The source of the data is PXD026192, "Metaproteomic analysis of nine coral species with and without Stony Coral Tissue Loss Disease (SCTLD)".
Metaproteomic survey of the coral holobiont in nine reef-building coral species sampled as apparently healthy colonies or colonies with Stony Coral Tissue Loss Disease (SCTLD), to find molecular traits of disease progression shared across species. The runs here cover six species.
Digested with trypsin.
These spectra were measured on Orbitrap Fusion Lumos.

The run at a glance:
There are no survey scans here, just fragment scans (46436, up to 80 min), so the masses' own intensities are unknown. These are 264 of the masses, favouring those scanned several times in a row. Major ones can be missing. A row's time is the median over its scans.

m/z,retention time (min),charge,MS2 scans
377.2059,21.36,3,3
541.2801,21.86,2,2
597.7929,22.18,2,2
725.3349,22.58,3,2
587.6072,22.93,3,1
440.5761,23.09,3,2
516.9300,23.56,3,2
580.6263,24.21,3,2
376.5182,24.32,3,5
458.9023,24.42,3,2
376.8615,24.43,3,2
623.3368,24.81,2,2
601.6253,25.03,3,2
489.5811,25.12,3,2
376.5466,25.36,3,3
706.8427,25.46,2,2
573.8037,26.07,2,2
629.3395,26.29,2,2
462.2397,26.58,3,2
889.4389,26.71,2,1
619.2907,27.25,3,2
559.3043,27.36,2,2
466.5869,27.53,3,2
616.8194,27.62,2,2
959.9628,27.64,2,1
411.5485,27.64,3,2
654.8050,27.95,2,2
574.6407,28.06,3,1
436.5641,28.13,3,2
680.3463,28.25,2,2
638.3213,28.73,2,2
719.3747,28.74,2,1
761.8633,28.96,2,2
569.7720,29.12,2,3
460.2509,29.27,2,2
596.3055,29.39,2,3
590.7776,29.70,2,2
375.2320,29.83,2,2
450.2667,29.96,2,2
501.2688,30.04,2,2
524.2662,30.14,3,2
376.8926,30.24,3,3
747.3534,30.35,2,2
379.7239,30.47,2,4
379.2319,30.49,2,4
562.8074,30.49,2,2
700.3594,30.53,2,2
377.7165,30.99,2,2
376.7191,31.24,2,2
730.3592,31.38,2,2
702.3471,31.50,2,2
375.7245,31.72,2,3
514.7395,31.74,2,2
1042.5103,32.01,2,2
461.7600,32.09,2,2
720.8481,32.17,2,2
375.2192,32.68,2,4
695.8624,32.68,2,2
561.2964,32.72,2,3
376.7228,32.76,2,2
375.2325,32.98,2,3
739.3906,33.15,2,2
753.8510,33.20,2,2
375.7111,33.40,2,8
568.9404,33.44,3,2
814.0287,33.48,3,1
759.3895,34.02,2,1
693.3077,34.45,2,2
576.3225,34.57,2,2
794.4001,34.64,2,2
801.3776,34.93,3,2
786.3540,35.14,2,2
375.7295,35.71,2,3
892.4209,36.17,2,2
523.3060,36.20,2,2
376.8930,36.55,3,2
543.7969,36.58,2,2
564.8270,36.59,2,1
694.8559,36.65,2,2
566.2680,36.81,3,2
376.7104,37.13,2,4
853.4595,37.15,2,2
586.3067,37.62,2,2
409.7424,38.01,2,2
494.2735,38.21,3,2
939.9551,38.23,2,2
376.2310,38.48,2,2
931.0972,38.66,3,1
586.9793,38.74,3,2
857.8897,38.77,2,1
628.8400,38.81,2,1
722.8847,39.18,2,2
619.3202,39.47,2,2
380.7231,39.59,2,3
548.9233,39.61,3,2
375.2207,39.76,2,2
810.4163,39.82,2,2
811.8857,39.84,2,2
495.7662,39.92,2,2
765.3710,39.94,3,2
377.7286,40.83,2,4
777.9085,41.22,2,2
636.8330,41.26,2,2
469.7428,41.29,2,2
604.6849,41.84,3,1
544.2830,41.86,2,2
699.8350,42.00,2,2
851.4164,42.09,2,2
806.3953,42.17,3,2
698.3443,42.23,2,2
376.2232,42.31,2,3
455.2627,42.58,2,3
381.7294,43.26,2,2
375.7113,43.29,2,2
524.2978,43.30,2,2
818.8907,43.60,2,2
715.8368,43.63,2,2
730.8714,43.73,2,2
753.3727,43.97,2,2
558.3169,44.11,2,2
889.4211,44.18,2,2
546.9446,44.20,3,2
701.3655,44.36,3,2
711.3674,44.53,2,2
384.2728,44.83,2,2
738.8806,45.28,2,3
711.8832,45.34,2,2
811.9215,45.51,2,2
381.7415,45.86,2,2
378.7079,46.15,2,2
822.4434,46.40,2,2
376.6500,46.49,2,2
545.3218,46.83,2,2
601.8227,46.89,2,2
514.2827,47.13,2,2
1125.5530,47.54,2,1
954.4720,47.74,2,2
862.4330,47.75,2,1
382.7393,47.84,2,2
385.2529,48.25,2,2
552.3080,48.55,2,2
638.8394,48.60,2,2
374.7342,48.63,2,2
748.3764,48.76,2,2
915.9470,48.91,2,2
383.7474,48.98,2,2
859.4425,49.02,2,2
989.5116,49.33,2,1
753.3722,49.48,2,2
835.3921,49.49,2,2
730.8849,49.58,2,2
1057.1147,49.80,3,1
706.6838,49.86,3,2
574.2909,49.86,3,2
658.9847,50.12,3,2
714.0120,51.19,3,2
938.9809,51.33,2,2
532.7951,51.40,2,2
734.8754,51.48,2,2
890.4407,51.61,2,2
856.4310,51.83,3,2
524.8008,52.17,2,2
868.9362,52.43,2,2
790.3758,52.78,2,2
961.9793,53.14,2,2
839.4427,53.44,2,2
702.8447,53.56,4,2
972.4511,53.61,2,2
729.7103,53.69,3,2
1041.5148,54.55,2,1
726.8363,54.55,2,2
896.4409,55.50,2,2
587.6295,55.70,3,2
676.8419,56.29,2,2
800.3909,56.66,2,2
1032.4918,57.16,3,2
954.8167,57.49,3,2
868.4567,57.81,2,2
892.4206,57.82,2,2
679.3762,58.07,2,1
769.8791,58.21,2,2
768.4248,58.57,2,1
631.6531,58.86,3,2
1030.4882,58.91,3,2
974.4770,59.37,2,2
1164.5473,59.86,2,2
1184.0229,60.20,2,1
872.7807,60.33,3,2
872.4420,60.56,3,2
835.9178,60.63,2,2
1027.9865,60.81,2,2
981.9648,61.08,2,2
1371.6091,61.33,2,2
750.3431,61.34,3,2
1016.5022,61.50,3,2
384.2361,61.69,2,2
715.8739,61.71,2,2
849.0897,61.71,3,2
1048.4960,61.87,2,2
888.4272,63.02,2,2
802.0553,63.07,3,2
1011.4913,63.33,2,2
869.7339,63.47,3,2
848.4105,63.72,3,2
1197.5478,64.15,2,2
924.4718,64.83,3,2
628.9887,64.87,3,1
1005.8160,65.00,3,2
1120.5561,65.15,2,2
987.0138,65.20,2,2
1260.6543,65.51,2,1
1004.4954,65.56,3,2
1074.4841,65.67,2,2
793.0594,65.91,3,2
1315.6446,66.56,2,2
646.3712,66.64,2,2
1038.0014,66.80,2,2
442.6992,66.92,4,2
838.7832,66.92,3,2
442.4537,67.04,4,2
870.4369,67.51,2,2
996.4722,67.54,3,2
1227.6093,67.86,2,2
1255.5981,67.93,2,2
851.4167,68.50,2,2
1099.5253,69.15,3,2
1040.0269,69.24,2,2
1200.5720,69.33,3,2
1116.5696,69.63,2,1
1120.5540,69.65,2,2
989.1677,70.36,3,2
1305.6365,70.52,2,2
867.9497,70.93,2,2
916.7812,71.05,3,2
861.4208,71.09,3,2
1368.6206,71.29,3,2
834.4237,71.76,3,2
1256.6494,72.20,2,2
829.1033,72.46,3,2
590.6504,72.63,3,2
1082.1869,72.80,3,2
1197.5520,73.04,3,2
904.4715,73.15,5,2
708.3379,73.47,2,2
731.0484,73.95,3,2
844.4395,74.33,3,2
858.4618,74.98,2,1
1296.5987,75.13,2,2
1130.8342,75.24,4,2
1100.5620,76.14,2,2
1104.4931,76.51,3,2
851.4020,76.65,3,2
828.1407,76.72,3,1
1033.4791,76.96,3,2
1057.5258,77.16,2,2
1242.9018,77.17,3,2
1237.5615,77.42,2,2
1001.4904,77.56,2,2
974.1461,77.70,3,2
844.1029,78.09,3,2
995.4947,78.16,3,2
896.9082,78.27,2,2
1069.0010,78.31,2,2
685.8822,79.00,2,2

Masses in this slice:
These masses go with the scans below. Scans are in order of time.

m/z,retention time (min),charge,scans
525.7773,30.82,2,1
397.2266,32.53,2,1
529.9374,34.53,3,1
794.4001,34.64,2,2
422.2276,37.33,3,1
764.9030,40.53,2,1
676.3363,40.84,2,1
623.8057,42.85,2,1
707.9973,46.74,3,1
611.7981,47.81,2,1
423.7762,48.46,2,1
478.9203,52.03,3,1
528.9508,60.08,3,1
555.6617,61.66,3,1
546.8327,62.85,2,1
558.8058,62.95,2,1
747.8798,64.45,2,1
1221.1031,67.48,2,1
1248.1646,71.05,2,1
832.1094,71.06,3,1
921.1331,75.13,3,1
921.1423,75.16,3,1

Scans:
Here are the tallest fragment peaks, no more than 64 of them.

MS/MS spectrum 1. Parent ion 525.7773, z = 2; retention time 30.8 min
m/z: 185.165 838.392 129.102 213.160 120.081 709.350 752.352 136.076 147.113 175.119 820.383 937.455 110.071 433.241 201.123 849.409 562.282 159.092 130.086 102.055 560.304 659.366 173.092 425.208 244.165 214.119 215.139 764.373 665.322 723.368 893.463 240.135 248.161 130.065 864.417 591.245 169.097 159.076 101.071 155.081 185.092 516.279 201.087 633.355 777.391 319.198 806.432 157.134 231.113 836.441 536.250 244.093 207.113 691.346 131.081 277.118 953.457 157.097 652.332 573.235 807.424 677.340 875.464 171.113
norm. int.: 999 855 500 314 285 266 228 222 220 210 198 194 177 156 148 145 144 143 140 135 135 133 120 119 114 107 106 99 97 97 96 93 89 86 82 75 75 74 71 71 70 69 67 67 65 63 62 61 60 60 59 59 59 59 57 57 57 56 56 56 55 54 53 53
Top candidate: LVEFENATK (confidence 0.99)
Interpreted peaks:
- a2, 185.165
- y7, 838.392
- y1-H2O, 129.102
- b2, 213.160
- immonium F, 120.081
- y6, 709.350
- y1, 147.113
- y7-H2O, 820.383
- y8, 937.455
- y4, 433.241
- y5, 562.282
- y1-NH3, 130.086
- immonium E, 102.055
- AT internal, 173.092
- y2, 248.161
- AT-H2O internal, 155.081
- y3, 319.198
- EN internal, 244.093
- y6-H2O, 691.346
- EF internal, 277.118

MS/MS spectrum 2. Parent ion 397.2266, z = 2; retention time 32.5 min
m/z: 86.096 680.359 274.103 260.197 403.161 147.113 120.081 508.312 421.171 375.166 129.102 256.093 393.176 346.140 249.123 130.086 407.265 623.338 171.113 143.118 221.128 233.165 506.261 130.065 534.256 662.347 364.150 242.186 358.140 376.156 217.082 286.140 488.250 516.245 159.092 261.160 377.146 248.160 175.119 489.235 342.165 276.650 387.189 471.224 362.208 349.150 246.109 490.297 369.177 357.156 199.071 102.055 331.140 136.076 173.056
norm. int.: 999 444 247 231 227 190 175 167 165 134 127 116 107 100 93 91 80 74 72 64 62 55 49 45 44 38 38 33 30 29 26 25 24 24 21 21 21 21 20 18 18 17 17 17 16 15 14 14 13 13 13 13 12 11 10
Top candidate: IGDTFIK (confidence 0.95)
Interpreted peaks:
- immonium L/I, 86.096
- y6, 680.359
- GDT internal, 274.103
- y2, 260.197
- y1, 147.113
- immonium F, 120.081
- y4, 508.312
- GDTF internal, 421.171
- y1-H2O, 129.102
- GDT-H2O internal, 256.093
- DTF-H2O internal, 346.140
- TF internal, 249.123
- y1-NH3, 130.086
- y3, 407.265
- y5, 623.338
- b2, 171.113
- a2, 143.118
- TF-CO internal, 221.128
- FI-CO internal, 233.165
- a5, 506.261
- b5, 534.256
- y6-H2O, 662.347
- DTF internal, 364.150
- y2-H2O, 242.186
- DT internal, 217.082
- b3, 286.140
- b5-H2O, 516.245
- FI internal, 261.160
- b4, 387.189
- TFI internal, 362.208
- y4-H2O, 490.297
- b4-H2O, 369.177
- DT-H2O internal, 199.071
- GD internal, 173.056

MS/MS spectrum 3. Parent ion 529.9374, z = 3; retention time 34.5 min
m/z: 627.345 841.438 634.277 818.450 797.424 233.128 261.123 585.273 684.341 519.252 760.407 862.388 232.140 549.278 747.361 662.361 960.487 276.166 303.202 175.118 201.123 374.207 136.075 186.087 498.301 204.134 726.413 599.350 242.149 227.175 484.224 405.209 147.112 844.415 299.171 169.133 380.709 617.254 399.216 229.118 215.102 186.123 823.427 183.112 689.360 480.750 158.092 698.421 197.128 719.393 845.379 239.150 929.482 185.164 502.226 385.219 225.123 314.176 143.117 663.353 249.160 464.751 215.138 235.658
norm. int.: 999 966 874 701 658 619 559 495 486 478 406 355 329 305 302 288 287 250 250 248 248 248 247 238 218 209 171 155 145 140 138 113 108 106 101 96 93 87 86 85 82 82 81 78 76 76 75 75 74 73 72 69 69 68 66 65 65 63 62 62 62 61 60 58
Top candidate: VRELEVDLDNETR (confidence 0.99)
Interpreted peaks:
- b5, 627.345
- b7, 841.438
- y5, 634.277
- y4, 519.252
- y7, 862.388
- y6, 747.361
- y2, 276.166
- y1, 175.118
- b4, 498.301
- b6, 726.413
- a5, 599.350
- y3, 405.209
- y5-NH3, 617.254
- b7-H2O, 823.427
- y1-NH3, 158.092
- a6, 698.421
- b2-NH3, 239.150
- y4-NH3, 502.226
- b3, 385.219
- b5²⁺, 314.176

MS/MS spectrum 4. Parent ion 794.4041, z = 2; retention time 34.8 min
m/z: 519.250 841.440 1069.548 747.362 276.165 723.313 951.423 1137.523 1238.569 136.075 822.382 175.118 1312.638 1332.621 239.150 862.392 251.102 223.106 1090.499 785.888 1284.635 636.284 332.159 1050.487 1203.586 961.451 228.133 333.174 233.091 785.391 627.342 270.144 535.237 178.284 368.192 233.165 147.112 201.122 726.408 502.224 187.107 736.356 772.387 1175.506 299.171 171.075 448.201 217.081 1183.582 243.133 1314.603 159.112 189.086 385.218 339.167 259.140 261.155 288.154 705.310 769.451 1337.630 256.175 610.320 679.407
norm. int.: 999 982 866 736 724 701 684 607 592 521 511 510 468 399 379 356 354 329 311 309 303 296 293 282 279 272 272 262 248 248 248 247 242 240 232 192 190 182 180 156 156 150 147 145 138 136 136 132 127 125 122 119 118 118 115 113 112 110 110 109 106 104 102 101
The same neutral mass as scan 3, in a different charge state and at about the same time. Recurring here: that scan's b5, b6, b7, y1, y2, y4, y6 and y7.
Top candidate: VRELEVDLDNETR (confidence 0.99)
Interpreted peaks:
- y4, 519.250
- b7, 841.440
- b9, 1069.548
- y6, 747.362
- y2, 276.165
- y1, 175.118
- b11, 1312.638
- y11, 1332.621
- b2-NH3, 239.150
- y7, 862.392
- y9, 1090.499
- prec-NH3²⁺, 785.888
- a11, 1284.635
- y10, 1203.586
- y8, 961.451
- prec-H2O²⁺, 785.391
- b5, 627.342
- b3-NH3, 368.192
- b6, 726.408
- y4-NH3, 502.224
- y12-NH3²⁺, 736.356
- b10, 1183.582
- EL internal, 243.133
- y11-H2O, 1314.603
- b3, 385.218
- y2-NH3, 259.140
- b2, 256.175
- b5-NH3, 610.320

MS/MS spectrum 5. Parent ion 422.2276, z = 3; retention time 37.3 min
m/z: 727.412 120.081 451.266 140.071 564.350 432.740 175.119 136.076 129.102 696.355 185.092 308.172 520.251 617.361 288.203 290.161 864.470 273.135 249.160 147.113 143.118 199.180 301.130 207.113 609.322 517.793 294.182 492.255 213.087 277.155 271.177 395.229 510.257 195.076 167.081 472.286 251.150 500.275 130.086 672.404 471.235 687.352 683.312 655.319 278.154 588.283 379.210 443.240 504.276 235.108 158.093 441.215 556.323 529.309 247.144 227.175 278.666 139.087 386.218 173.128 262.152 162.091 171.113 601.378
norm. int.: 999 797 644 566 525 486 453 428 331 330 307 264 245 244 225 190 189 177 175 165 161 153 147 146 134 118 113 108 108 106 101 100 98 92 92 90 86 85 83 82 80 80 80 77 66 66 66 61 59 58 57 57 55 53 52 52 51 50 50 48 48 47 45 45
Top candidate: ETGLHYIYIR (confidence 0.99)
Interpreted peaks:
- y5, 727.412
- y3, 451.266
- y4, 564.350
- y6²⁺, 432.740
- y1, 175.119
- immonium Y, 136.076
- GLH internal, 308.172
- b5-H2O, 520.251
- y2, 288.203
- y6, 864.470
- HY-CO internal, 273.135
- YI-CO internal, 249.160
- GL-CO internal, 143.118
- HY internal, 301.130
- y8²⁺, 517.793
- b2-H2O, 213.087
- YI internal, 277.155
- y2-NH3, 271.177
- LH internal, 251.150
- GLHY internal, 471.235
- b6-H2O, 683.312
- y1-NH3, 158.093
- GL internal, 171.113

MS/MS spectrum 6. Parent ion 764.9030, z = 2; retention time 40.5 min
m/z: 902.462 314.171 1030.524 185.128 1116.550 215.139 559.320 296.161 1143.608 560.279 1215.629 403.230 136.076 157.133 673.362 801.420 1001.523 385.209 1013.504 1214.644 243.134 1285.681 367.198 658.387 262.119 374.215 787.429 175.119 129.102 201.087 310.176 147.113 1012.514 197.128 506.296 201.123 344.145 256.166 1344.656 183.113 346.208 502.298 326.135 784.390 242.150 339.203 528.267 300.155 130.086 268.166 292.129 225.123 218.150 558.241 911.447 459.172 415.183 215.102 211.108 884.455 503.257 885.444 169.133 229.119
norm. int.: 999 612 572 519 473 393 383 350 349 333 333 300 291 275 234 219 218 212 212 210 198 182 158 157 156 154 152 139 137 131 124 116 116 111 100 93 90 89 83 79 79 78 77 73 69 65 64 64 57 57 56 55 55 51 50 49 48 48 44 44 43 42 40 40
Top candidate: LAEVDVDEVGVGGAAK (confidence 0.90)
Interpreted peaks:
- y10, 902.462
- b3, 314.171
- b2, 185.128
- y12, 1116.550
- y7, 559.320
- b3-H2O, 296.161
- y13, 1215.629
- y5, 403.230
- a2, 157.133
- y11, 1001.523
- y9-H2O²⁺, 385.209
- y8, 658.387
- y9, 787.429
- y1-H2O, 129.102
- AE internal, 201.087
- y1, 147.113
- y2-NH3, 201.123
- EVD internal, 344.145
- VGV internal, 256.166
- y14, 1344.656
- y4, 346.208
- y6, 502.298
- EVD-H2O internal, 326.135
- b5, 528.267
- AEV internal, 300.155
- y1-NH3, 130.086
- y2, 218.150
- DVDE internal, 459.172
- AEVD internal, 415.183
- VD internal, 215.102
- EV-H2O internal, 211.108
- y10-H2O, 884.455
- EV internal, 229.119

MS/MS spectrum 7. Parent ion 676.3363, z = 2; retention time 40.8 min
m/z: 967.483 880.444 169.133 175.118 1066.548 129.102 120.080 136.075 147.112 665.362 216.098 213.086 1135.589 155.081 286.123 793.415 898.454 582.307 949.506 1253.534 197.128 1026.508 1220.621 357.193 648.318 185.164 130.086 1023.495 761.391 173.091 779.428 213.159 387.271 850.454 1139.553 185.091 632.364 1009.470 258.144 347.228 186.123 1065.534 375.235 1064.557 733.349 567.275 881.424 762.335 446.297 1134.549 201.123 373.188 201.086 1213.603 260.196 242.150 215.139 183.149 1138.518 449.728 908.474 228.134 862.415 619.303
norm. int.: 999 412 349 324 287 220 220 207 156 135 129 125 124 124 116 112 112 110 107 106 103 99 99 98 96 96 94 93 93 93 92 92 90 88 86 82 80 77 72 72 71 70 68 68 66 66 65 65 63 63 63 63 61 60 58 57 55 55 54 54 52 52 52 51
Top candidate: MGPVSSQYDVLR (confidence 0.99)
Interpreted peaks:
- y8, 967.483
- y7, 880.444
- y1, 175.118
- y9, 1066.548
- immonium Y, 136.075
- y5, 665.362
- b3, 286.123
- y6, 793.415
- y10²⁺, 582.307
- y11, 1220.621
- y3, 387.271

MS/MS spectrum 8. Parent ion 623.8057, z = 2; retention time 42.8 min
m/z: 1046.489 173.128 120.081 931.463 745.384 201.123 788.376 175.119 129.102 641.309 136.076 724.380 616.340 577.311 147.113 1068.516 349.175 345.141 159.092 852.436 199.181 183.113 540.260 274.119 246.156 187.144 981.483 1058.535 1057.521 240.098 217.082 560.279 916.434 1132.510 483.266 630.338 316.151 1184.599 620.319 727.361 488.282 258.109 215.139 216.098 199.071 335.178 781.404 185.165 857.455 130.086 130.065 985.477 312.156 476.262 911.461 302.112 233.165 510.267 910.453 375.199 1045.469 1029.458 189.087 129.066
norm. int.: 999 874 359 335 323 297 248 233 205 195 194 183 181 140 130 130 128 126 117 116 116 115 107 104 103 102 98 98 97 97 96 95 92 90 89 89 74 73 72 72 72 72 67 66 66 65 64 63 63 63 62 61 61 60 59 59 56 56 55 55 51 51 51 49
Top candidate: TVDWEQLEAR (confidence 0.99)
Interpreted peaks:
- y8, 1046.489
- a2, 173.128
- y7, 931.463
- y6, 745.384
- b2, 201.123
- y1, 175.119
- y5, 616.340
- immonium W, 159.092
- b2-H2O, 183.113
- DW-CO internal, 274.119
- y2, 246.156
- EQ-H2O internal, 240.098
- b3, 316.151
- y4, 488.282
- EQ internal, 258.109
- DW internal, 302.112
- y3, 375.199
- y8-NH3, 1029.458

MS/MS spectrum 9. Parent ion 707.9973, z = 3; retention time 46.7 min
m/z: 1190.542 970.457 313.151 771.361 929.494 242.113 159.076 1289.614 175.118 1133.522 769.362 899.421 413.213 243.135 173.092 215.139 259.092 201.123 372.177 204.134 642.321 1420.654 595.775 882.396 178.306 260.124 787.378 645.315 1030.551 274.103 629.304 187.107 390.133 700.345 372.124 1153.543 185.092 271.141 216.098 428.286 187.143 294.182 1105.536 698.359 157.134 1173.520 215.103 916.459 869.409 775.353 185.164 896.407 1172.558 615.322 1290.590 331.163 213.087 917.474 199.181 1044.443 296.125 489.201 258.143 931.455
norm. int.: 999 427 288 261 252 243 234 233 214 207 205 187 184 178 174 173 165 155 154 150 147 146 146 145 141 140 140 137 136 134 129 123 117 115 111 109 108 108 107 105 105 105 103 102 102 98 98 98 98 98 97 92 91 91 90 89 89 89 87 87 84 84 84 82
Top candidate: unknown

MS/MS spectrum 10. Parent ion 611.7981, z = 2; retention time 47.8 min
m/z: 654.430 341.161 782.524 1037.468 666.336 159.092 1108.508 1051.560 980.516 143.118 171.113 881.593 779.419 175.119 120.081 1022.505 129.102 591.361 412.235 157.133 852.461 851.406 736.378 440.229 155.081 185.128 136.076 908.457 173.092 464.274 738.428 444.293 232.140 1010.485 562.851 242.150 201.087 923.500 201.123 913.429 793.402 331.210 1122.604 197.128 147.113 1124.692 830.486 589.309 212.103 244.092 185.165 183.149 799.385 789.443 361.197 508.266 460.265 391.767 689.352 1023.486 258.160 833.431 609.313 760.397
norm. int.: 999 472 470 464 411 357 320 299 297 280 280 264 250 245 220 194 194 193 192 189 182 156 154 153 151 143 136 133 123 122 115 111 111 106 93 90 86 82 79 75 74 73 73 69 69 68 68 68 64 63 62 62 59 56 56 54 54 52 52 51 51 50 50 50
Top candidate: AENELGTWFR (confidence 0.99)
Interpreted peaks:
- y5, 666.336
- immonium W, 159.092
- y6, 779.419
- y1, 175.119
- immonium F, 120.081
- y8, 1022.505
- y7, 908.457
- a2, 173.092
- b2, 201.087
- y3, 508.266
- y4, 609.313

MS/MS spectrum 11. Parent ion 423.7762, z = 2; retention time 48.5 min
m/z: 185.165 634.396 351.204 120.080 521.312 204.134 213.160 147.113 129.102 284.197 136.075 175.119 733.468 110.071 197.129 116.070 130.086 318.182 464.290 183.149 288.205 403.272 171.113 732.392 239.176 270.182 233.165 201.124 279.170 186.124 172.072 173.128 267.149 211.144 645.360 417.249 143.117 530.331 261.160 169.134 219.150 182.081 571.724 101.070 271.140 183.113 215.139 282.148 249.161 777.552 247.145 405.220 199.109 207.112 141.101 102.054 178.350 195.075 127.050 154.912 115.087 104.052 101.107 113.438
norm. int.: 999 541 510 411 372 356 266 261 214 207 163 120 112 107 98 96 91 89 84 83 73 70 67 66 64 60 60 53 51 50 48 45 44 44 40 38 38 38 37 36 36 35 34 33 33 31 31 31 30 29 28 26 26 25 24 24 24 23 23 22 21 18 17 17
Top candidate: IVIGLFGK (confidence 0.98)
Interpreted peaks:
- a2, 185.165
- y6, 634.396
- y3, 351.204
- immonium F, 120.080
- y5, 521.312
- y2, 204.134
- b2, 213.160
- y1, 147.113
- y1-H2O, 129.102
- IGL internal, 284.197
- y7, 733.468
- y1-NH3, 130.086
- GLF internal, 318.182
- y4, 464.290
- IG internal, 171.113
- VIG internal, 270.182
- y2-H2O, 186.124
- IG-CO internal, 143.117
- y5²⁺, 261.160
- immonium K, 101.107

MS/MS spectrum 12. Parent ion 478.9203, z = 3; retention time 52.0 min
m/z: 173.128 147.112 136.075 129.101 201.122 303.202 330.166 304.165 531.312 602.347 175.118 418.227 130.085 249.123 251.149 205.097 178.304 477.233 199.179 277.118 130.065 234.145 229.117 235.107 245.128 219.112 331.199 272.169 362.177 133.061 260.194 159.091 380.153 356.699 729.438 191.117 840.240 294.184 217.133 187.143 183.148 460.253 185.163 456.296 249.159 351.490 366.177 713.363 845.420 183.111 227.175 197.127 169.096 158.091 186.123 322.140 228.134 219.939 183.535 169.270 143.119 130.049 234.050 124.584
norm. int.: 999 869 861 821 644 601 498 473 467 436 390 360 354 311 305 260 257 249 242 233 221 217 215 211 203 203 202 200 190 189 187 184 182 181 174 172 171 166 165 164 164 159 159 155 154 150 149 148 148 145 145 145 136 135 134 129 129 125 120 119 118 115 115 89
Top candidate: unidentified

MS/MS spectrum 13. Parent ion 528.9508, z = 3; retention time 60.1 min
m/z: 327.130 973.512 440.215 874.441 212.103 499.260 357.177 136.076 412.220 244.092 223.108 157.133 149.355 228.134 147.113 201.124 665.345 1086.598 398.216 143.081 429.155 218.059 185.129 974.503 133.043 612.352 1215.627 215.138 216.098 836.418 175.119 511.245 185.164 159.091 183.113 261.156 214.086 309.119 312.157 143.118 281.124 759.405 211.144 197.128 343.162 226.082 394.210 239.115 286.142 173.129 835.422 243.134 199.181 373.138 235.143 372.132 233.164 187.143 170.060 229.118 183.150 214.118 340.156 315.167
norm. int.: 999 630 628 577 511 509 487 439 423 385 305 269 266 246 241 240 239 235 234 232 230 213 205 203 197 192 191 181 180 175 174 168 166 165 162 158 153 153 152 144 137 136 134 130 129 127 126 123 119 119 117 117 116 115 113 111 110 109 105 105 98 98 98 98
Top candidate: AALNEIVDFITHNK (confidence 0.99)
Interpreted peaks:
- b9, 973.512
- y7, 874.441
- b5, 499.260
- LNE internal, 357.177
- y1, 147.113
- y11²⁺, 665.345
- b10, 1086.598
- y3, 398.216
- b2, 143.081
- y5, 612.352
- y10, 1215.627
- y2, 261.156
- y6, 759.405

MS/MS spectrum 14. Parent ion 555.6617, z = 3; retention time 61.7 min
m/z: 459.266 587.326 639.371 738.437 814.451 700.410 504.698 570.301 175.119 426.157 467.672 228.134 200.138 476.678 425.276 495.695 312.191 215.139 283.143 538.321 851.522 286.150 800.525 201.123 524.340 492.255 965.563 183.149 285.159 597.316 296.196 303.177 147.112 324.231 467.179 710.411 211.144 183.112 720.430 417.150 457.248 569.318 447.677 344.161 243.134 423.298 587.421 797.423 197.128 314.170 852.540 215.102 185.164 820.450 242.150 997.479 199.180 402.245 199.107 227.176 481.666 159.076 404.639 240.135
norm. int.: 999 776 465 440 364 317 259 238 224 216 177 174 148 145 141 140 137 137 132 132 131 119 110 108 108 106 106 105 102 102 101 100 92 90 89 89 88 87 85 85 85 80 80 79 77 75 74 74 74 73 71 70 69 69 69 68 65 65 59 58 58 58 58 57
Top candidate: TPLIVDVLNIQGVQR (confidence 0.99)
Interpreted peaks:
- y4, 459.266
- y5, 587.326
- b6, 639.371
- b7, 738.437
- y7, 814.451
- y6, 700.410
- y5-NH3, 570.301
- y1, 175.119
- LN internal, 228.134
- LN-CO internal, 200.138
- b4, 425.276
- b3, 312.191
- PLIVD internal, 538.321
- b8, 851.522
- y2-NH3, 286.150
- b5, 524.340
- b9, 965.563
- PL-CO internal, 183.149
- y2, 303.177
- PL internal, 211.144
- b7-H2O, 720.430
- PLIV internal, 423.298
- y7-NH3, 797.423
- VDV internal, 314.170
- VD internal, 215.102
- IQ internal, 242.150
- LI-CO internal, 199.180
- y3, 402.245
- b2, 199.107
- LI internal, 227.176

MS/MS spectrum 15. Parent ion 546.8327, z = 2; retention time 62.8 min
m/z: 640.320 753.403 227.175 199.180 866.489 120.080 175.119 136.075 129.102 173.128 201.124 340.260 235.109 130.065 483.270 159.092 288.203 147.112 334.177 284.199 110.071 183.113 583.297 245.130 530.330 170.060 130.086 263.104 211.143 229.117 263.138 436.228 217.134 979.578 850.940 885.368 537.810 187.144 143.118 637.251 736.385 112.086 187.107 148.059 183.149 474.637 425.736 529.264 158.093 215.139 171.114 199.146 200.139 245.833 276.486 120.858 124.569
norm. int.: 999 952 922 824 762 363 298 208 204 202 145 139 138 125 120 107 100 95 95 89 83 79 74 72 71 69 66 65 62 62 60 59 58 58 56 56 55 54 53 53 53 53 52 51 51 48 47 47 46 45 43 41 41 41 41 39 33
Top candidate: LLLLGFFNR (confidence 0.99)
Interpreted peaks:
- y5, 640.320
- y6, 753.403
- b2, 227.175
- a2, 199.180
- y7, 866.489
- immonium F, 120.080
- y1, 175.119
- b3, 340.260
- LLG internal, 284.199
- y4, 583.297
- y3, 436.228
- y8, 979.578
- LG-CO internal, 143.118
- immonium R-NH3, 112.086
- y1-NH3, 158.093
- LG internal, 171.114

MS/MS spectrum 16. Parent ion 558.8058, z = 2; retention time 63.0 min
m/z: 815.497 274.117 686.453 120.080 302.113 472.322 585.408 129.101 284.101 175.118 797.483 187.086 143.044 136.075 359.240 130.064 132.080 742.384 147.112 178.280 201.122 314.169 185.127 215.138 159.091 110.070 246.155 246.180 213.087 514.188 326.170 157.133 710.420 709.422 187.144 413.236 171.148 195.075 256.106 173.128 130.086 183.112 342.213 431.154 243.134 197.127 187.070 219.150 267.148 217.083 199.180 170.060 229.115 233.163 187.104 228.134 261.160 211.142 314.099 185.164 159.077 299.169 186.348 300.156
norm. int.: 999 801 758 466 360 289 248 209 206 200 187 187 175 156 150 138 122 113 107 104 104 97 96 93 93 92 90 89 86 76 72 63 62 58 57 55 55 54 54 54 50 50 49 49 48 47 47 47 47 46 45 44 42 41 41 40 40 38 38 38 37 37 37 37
Top candidate: DWETILLAR (confidence 0.50); or DWETLLLAR (confidence 0.50)
Interpreted peaks (best match):
- y7, 815.497
- a2, 274.117
- y6, 686.453
- b2, 302.113
- y4, 472.322
- y5, 585.408
- b2-H2O, 284.101
- y1, 175.118
- y7-H2O, 797.483
- y3, 359.240
- LA internal, 185.127
- TI internal, 215.138
- immonium W, 159.091
- y2, 246.155
- b4-H2O, 514.188
- LA-CO internal, 157.133
- TI-CO internal, 187.144
- y3-NH3, 342.213
- b3, 431.154
- TI-H2O internal, 197.127

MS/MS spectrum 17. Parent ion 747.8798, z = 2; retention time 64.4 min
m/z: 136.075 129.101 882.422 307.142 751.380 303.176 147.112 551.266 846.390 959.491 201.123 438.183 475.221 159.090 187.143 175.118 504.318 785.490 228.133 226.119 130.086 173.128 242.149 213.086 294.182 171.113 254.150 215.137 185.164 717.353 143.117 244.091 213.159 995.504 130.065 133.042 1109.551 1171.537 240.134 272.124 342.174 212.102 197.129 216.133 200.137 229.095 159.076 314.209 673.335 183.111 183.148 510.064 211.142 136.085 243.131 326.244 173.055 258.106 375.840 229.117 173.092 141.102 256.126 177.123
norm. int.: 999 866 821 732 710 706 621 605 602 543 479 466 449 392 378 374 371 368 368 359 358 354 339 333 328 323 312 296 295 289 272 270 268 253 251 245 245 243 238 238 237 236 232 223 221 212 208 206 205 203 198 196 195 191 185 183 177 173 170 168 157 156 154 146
Top candidate: ASLNNLMSILMC(cam)K (confidence 0.99)
Interpreted peaks:
- y1-H2O, 129.101
- y7, 882.422
- y2, 307.142
- y6, 751.380
- y1, 147.112
- y4, 551.266
- y3, 438.183
- y1-NH3, 130.086
- b3-H2O, 254.150
- y8, 995.504
- immonium C(cam), 133.042
- y9, 1109.551
- LNN internal, 342.174
- b2, 159.076
- SIL internal, 314.209

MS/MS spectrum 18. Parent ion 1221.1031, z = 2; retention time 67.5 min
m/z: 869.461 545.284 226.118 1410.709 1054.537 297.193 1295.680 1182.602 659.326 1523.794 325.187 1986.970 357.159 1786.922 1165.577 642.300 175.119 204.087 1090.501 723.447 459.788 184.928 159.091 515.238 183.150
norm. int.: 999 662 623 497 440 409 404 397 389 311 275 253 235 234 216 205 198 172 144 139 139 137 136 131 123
Top candidate: GPAVMAEDFLDIQGQPINPWSR (confidence 0.99)
Interpreted peaks:
- y7, 869.461
- y4, 545.284
- b3, 226.118
- y12, 1410.709
- y9, 1054.537
- a4, 297.193
- y11, 1295.680
- y10, 1182.602
- y5, 659.326
- y13, 1523.794
- b4, 325.187
- y10-NH3, 1165.577
- y5-NH3, 642.300
- y1, 175.119
- immonium W, 159.091

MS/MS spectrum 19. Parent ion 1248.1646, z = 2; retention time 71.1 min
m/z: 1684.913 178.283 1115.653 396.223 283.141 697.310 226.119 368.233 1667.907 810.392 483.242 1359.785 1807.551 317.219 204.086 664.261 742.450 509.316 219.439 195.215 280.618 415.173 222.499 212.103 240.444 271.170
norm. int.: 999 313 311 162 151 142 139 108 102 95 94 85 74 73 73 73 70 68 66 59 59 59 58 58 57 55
Top candidate: IGEDPQGIPNNLMPYILQVAVGR isolated at M+1 (confidence 0.60)
Interpreted peaks:
- y15, 1684.913
- y10, 1115.653
- PQGI internal, 396.223
- PQG internal, 283.141
- b7, 697.310
- PQ internal, 226.119
- y15-NH3, 1667.907
- b8, 810.392
- y12, 1359.785
- y7, 742.450
- b4, 415.173
- PN internal, 212.103

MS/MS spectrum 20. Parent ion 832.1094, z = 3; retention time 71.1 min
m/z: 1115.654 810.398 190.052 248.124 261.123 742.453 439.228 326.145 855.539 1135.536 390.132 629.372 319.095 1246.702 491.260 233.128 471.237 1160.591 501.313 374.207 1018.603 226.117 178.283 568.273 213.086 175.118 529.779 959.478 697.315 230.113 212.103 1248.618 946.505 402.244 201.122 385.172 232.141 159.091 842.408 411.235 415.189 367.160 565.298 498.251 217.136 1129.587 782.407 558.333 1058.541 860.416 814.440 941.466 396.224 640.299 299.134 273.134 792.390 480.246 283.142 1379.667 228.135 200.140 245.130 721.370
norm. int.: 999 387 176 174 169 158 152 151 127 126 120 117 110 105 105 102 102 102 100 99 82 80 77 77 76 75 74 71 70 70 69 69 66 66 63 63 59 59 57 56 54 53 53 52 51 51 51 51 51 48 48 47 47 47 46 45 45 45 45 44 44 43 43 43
Top candidate: IGEDPQGIPNNLMPYILQVAVGR (confidence 0.99)
Interpreted peaks:
- y10, 1115.654
- b8, 810.398
- PY internal, 261.123
- y7, 742.453
- IPNN internal, 439.228
- PNN internal, 326.145
- y8, 855.539
- b11, 1135.536
- y6, 629.372
- y11, 1246.702
- PY-CO internal, 233.128
- y5, 501.313
- PYI internal, 374.207
- y9, 1018.603
- PQ internal, 226.117
- DP internal, 213.086
- y1, 175.118
- b7, 697.315
- PN internal, 212.103
- b12, 1248.618
- y4, 402.244
- y2, 232.141
- LM-CO internal, 217.136
- a8, 782.407
- y10²⁺, 558.333
- PQGI internal, 396.224
- b6, 640.299
- b8-H2O, 792.390
- PQG internal, 283.142
- b13, 1379.667
- NL internal, 228.135
- NL-CO internal, 200.140
- LM internal, 245.130

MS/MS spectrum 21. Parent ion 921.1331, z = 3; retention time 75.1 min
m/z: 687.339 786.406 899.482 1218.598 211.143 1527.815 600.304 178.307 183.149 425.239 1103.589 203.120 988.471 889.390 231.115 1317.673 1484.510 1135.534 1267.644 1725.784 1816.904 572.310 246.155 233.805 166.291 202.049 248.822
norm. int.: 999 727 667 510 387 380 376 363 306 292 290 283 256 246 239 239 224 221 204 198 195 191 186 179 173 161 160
Top candidate: MVVSDIEDVFVPLVDGFLVSPQEAR (confidence 0.90)
Interpreted peaks:
- y6, 687.339
- y7, 786.406
- y8, 899.482
- y11, 1218.598
- PL internal, 211.143
- y14, 1527.815
- y5, 600.304
- PL-CO internal, 183.149
- PLVD internal, 425.239
- y10, 1103.589
- a2, 203.120
- b9, 988.471
- b8, 889.390
- b2, 231.115
- y12, 1317.673
- b10, 1135.534
- y2, 246.155

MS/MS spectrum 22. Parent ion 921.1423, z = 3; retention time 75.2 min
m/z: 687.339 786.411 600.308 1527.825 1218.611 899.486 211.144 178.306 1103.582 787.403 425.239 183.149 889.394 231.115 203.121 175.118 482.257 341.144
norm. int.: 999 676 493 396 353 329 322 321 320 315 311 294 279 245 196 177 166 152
The same precursor as scan 21 and at about the same time. Recurring here: scan 21's b8, y5, y6, y7, y8, y10, y11 and y14.
Top candidate: MVVSDIEDVFVPLVDGFLVSPQEAR (confidence 0.90)
Interpreted peaks:
- y6, 687.339
- y7, 786.411
- y5, 600.308
- y14, 1527.825
- y11, 1218.611
- y8, 899.486
- PL internal, 211.144
- y10, 1103.582
- PLVD internal, 425.239
- PL-CO internal, 183.149
- b8, 889.394
- b2, 231.115
- a2, 203.121
- y1, 175.118
- PLVDG internal, 482.257

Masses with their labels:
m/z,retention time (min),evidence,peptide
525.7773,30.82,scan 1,LVEFENATK
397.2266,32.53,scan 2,IGDTFIK
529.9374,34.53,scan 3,VRELEVDLDNETR
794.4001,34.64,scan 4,VRELEVDLDNETR
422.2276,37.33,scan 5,ETGLHYIYIR
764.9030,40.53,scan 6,LAEVDVDEVGVGGAAK
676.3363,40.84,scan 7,MGPVSSQYDVLR
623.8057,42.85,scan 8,TVDWEQLEAR
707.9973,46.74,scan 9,unknown
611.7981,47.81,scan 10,AENELGTWFR
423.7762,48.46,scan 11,IVIGLFGK
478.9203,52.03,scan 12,unknown
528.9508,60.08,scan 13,AALNEIVDFITHNK
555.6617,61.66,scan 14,TPLIVDVLNIQGVQR
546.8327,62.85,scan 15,LLLLGFFNR
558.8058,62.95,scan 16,DWETILLAR (I or L uncertain)
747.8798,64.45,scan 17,ASLNNLMSILMC(cam)K
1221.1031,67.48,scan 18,GPAVMAEDFLDIQGQPINPWSR
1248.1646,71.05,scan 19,IGEDPQGIPNNLMPYILQVAVGR isolated at M+1 (uncertain)
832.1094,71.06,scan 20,IGEDPQGIPNNLMPYILQVAVGR
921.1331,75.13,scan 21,MVVSDIEDVFVPLVDGFLVSPQEAR
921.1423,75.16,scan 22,MVVSDIEDVFVPLVDGFLVSPQEAR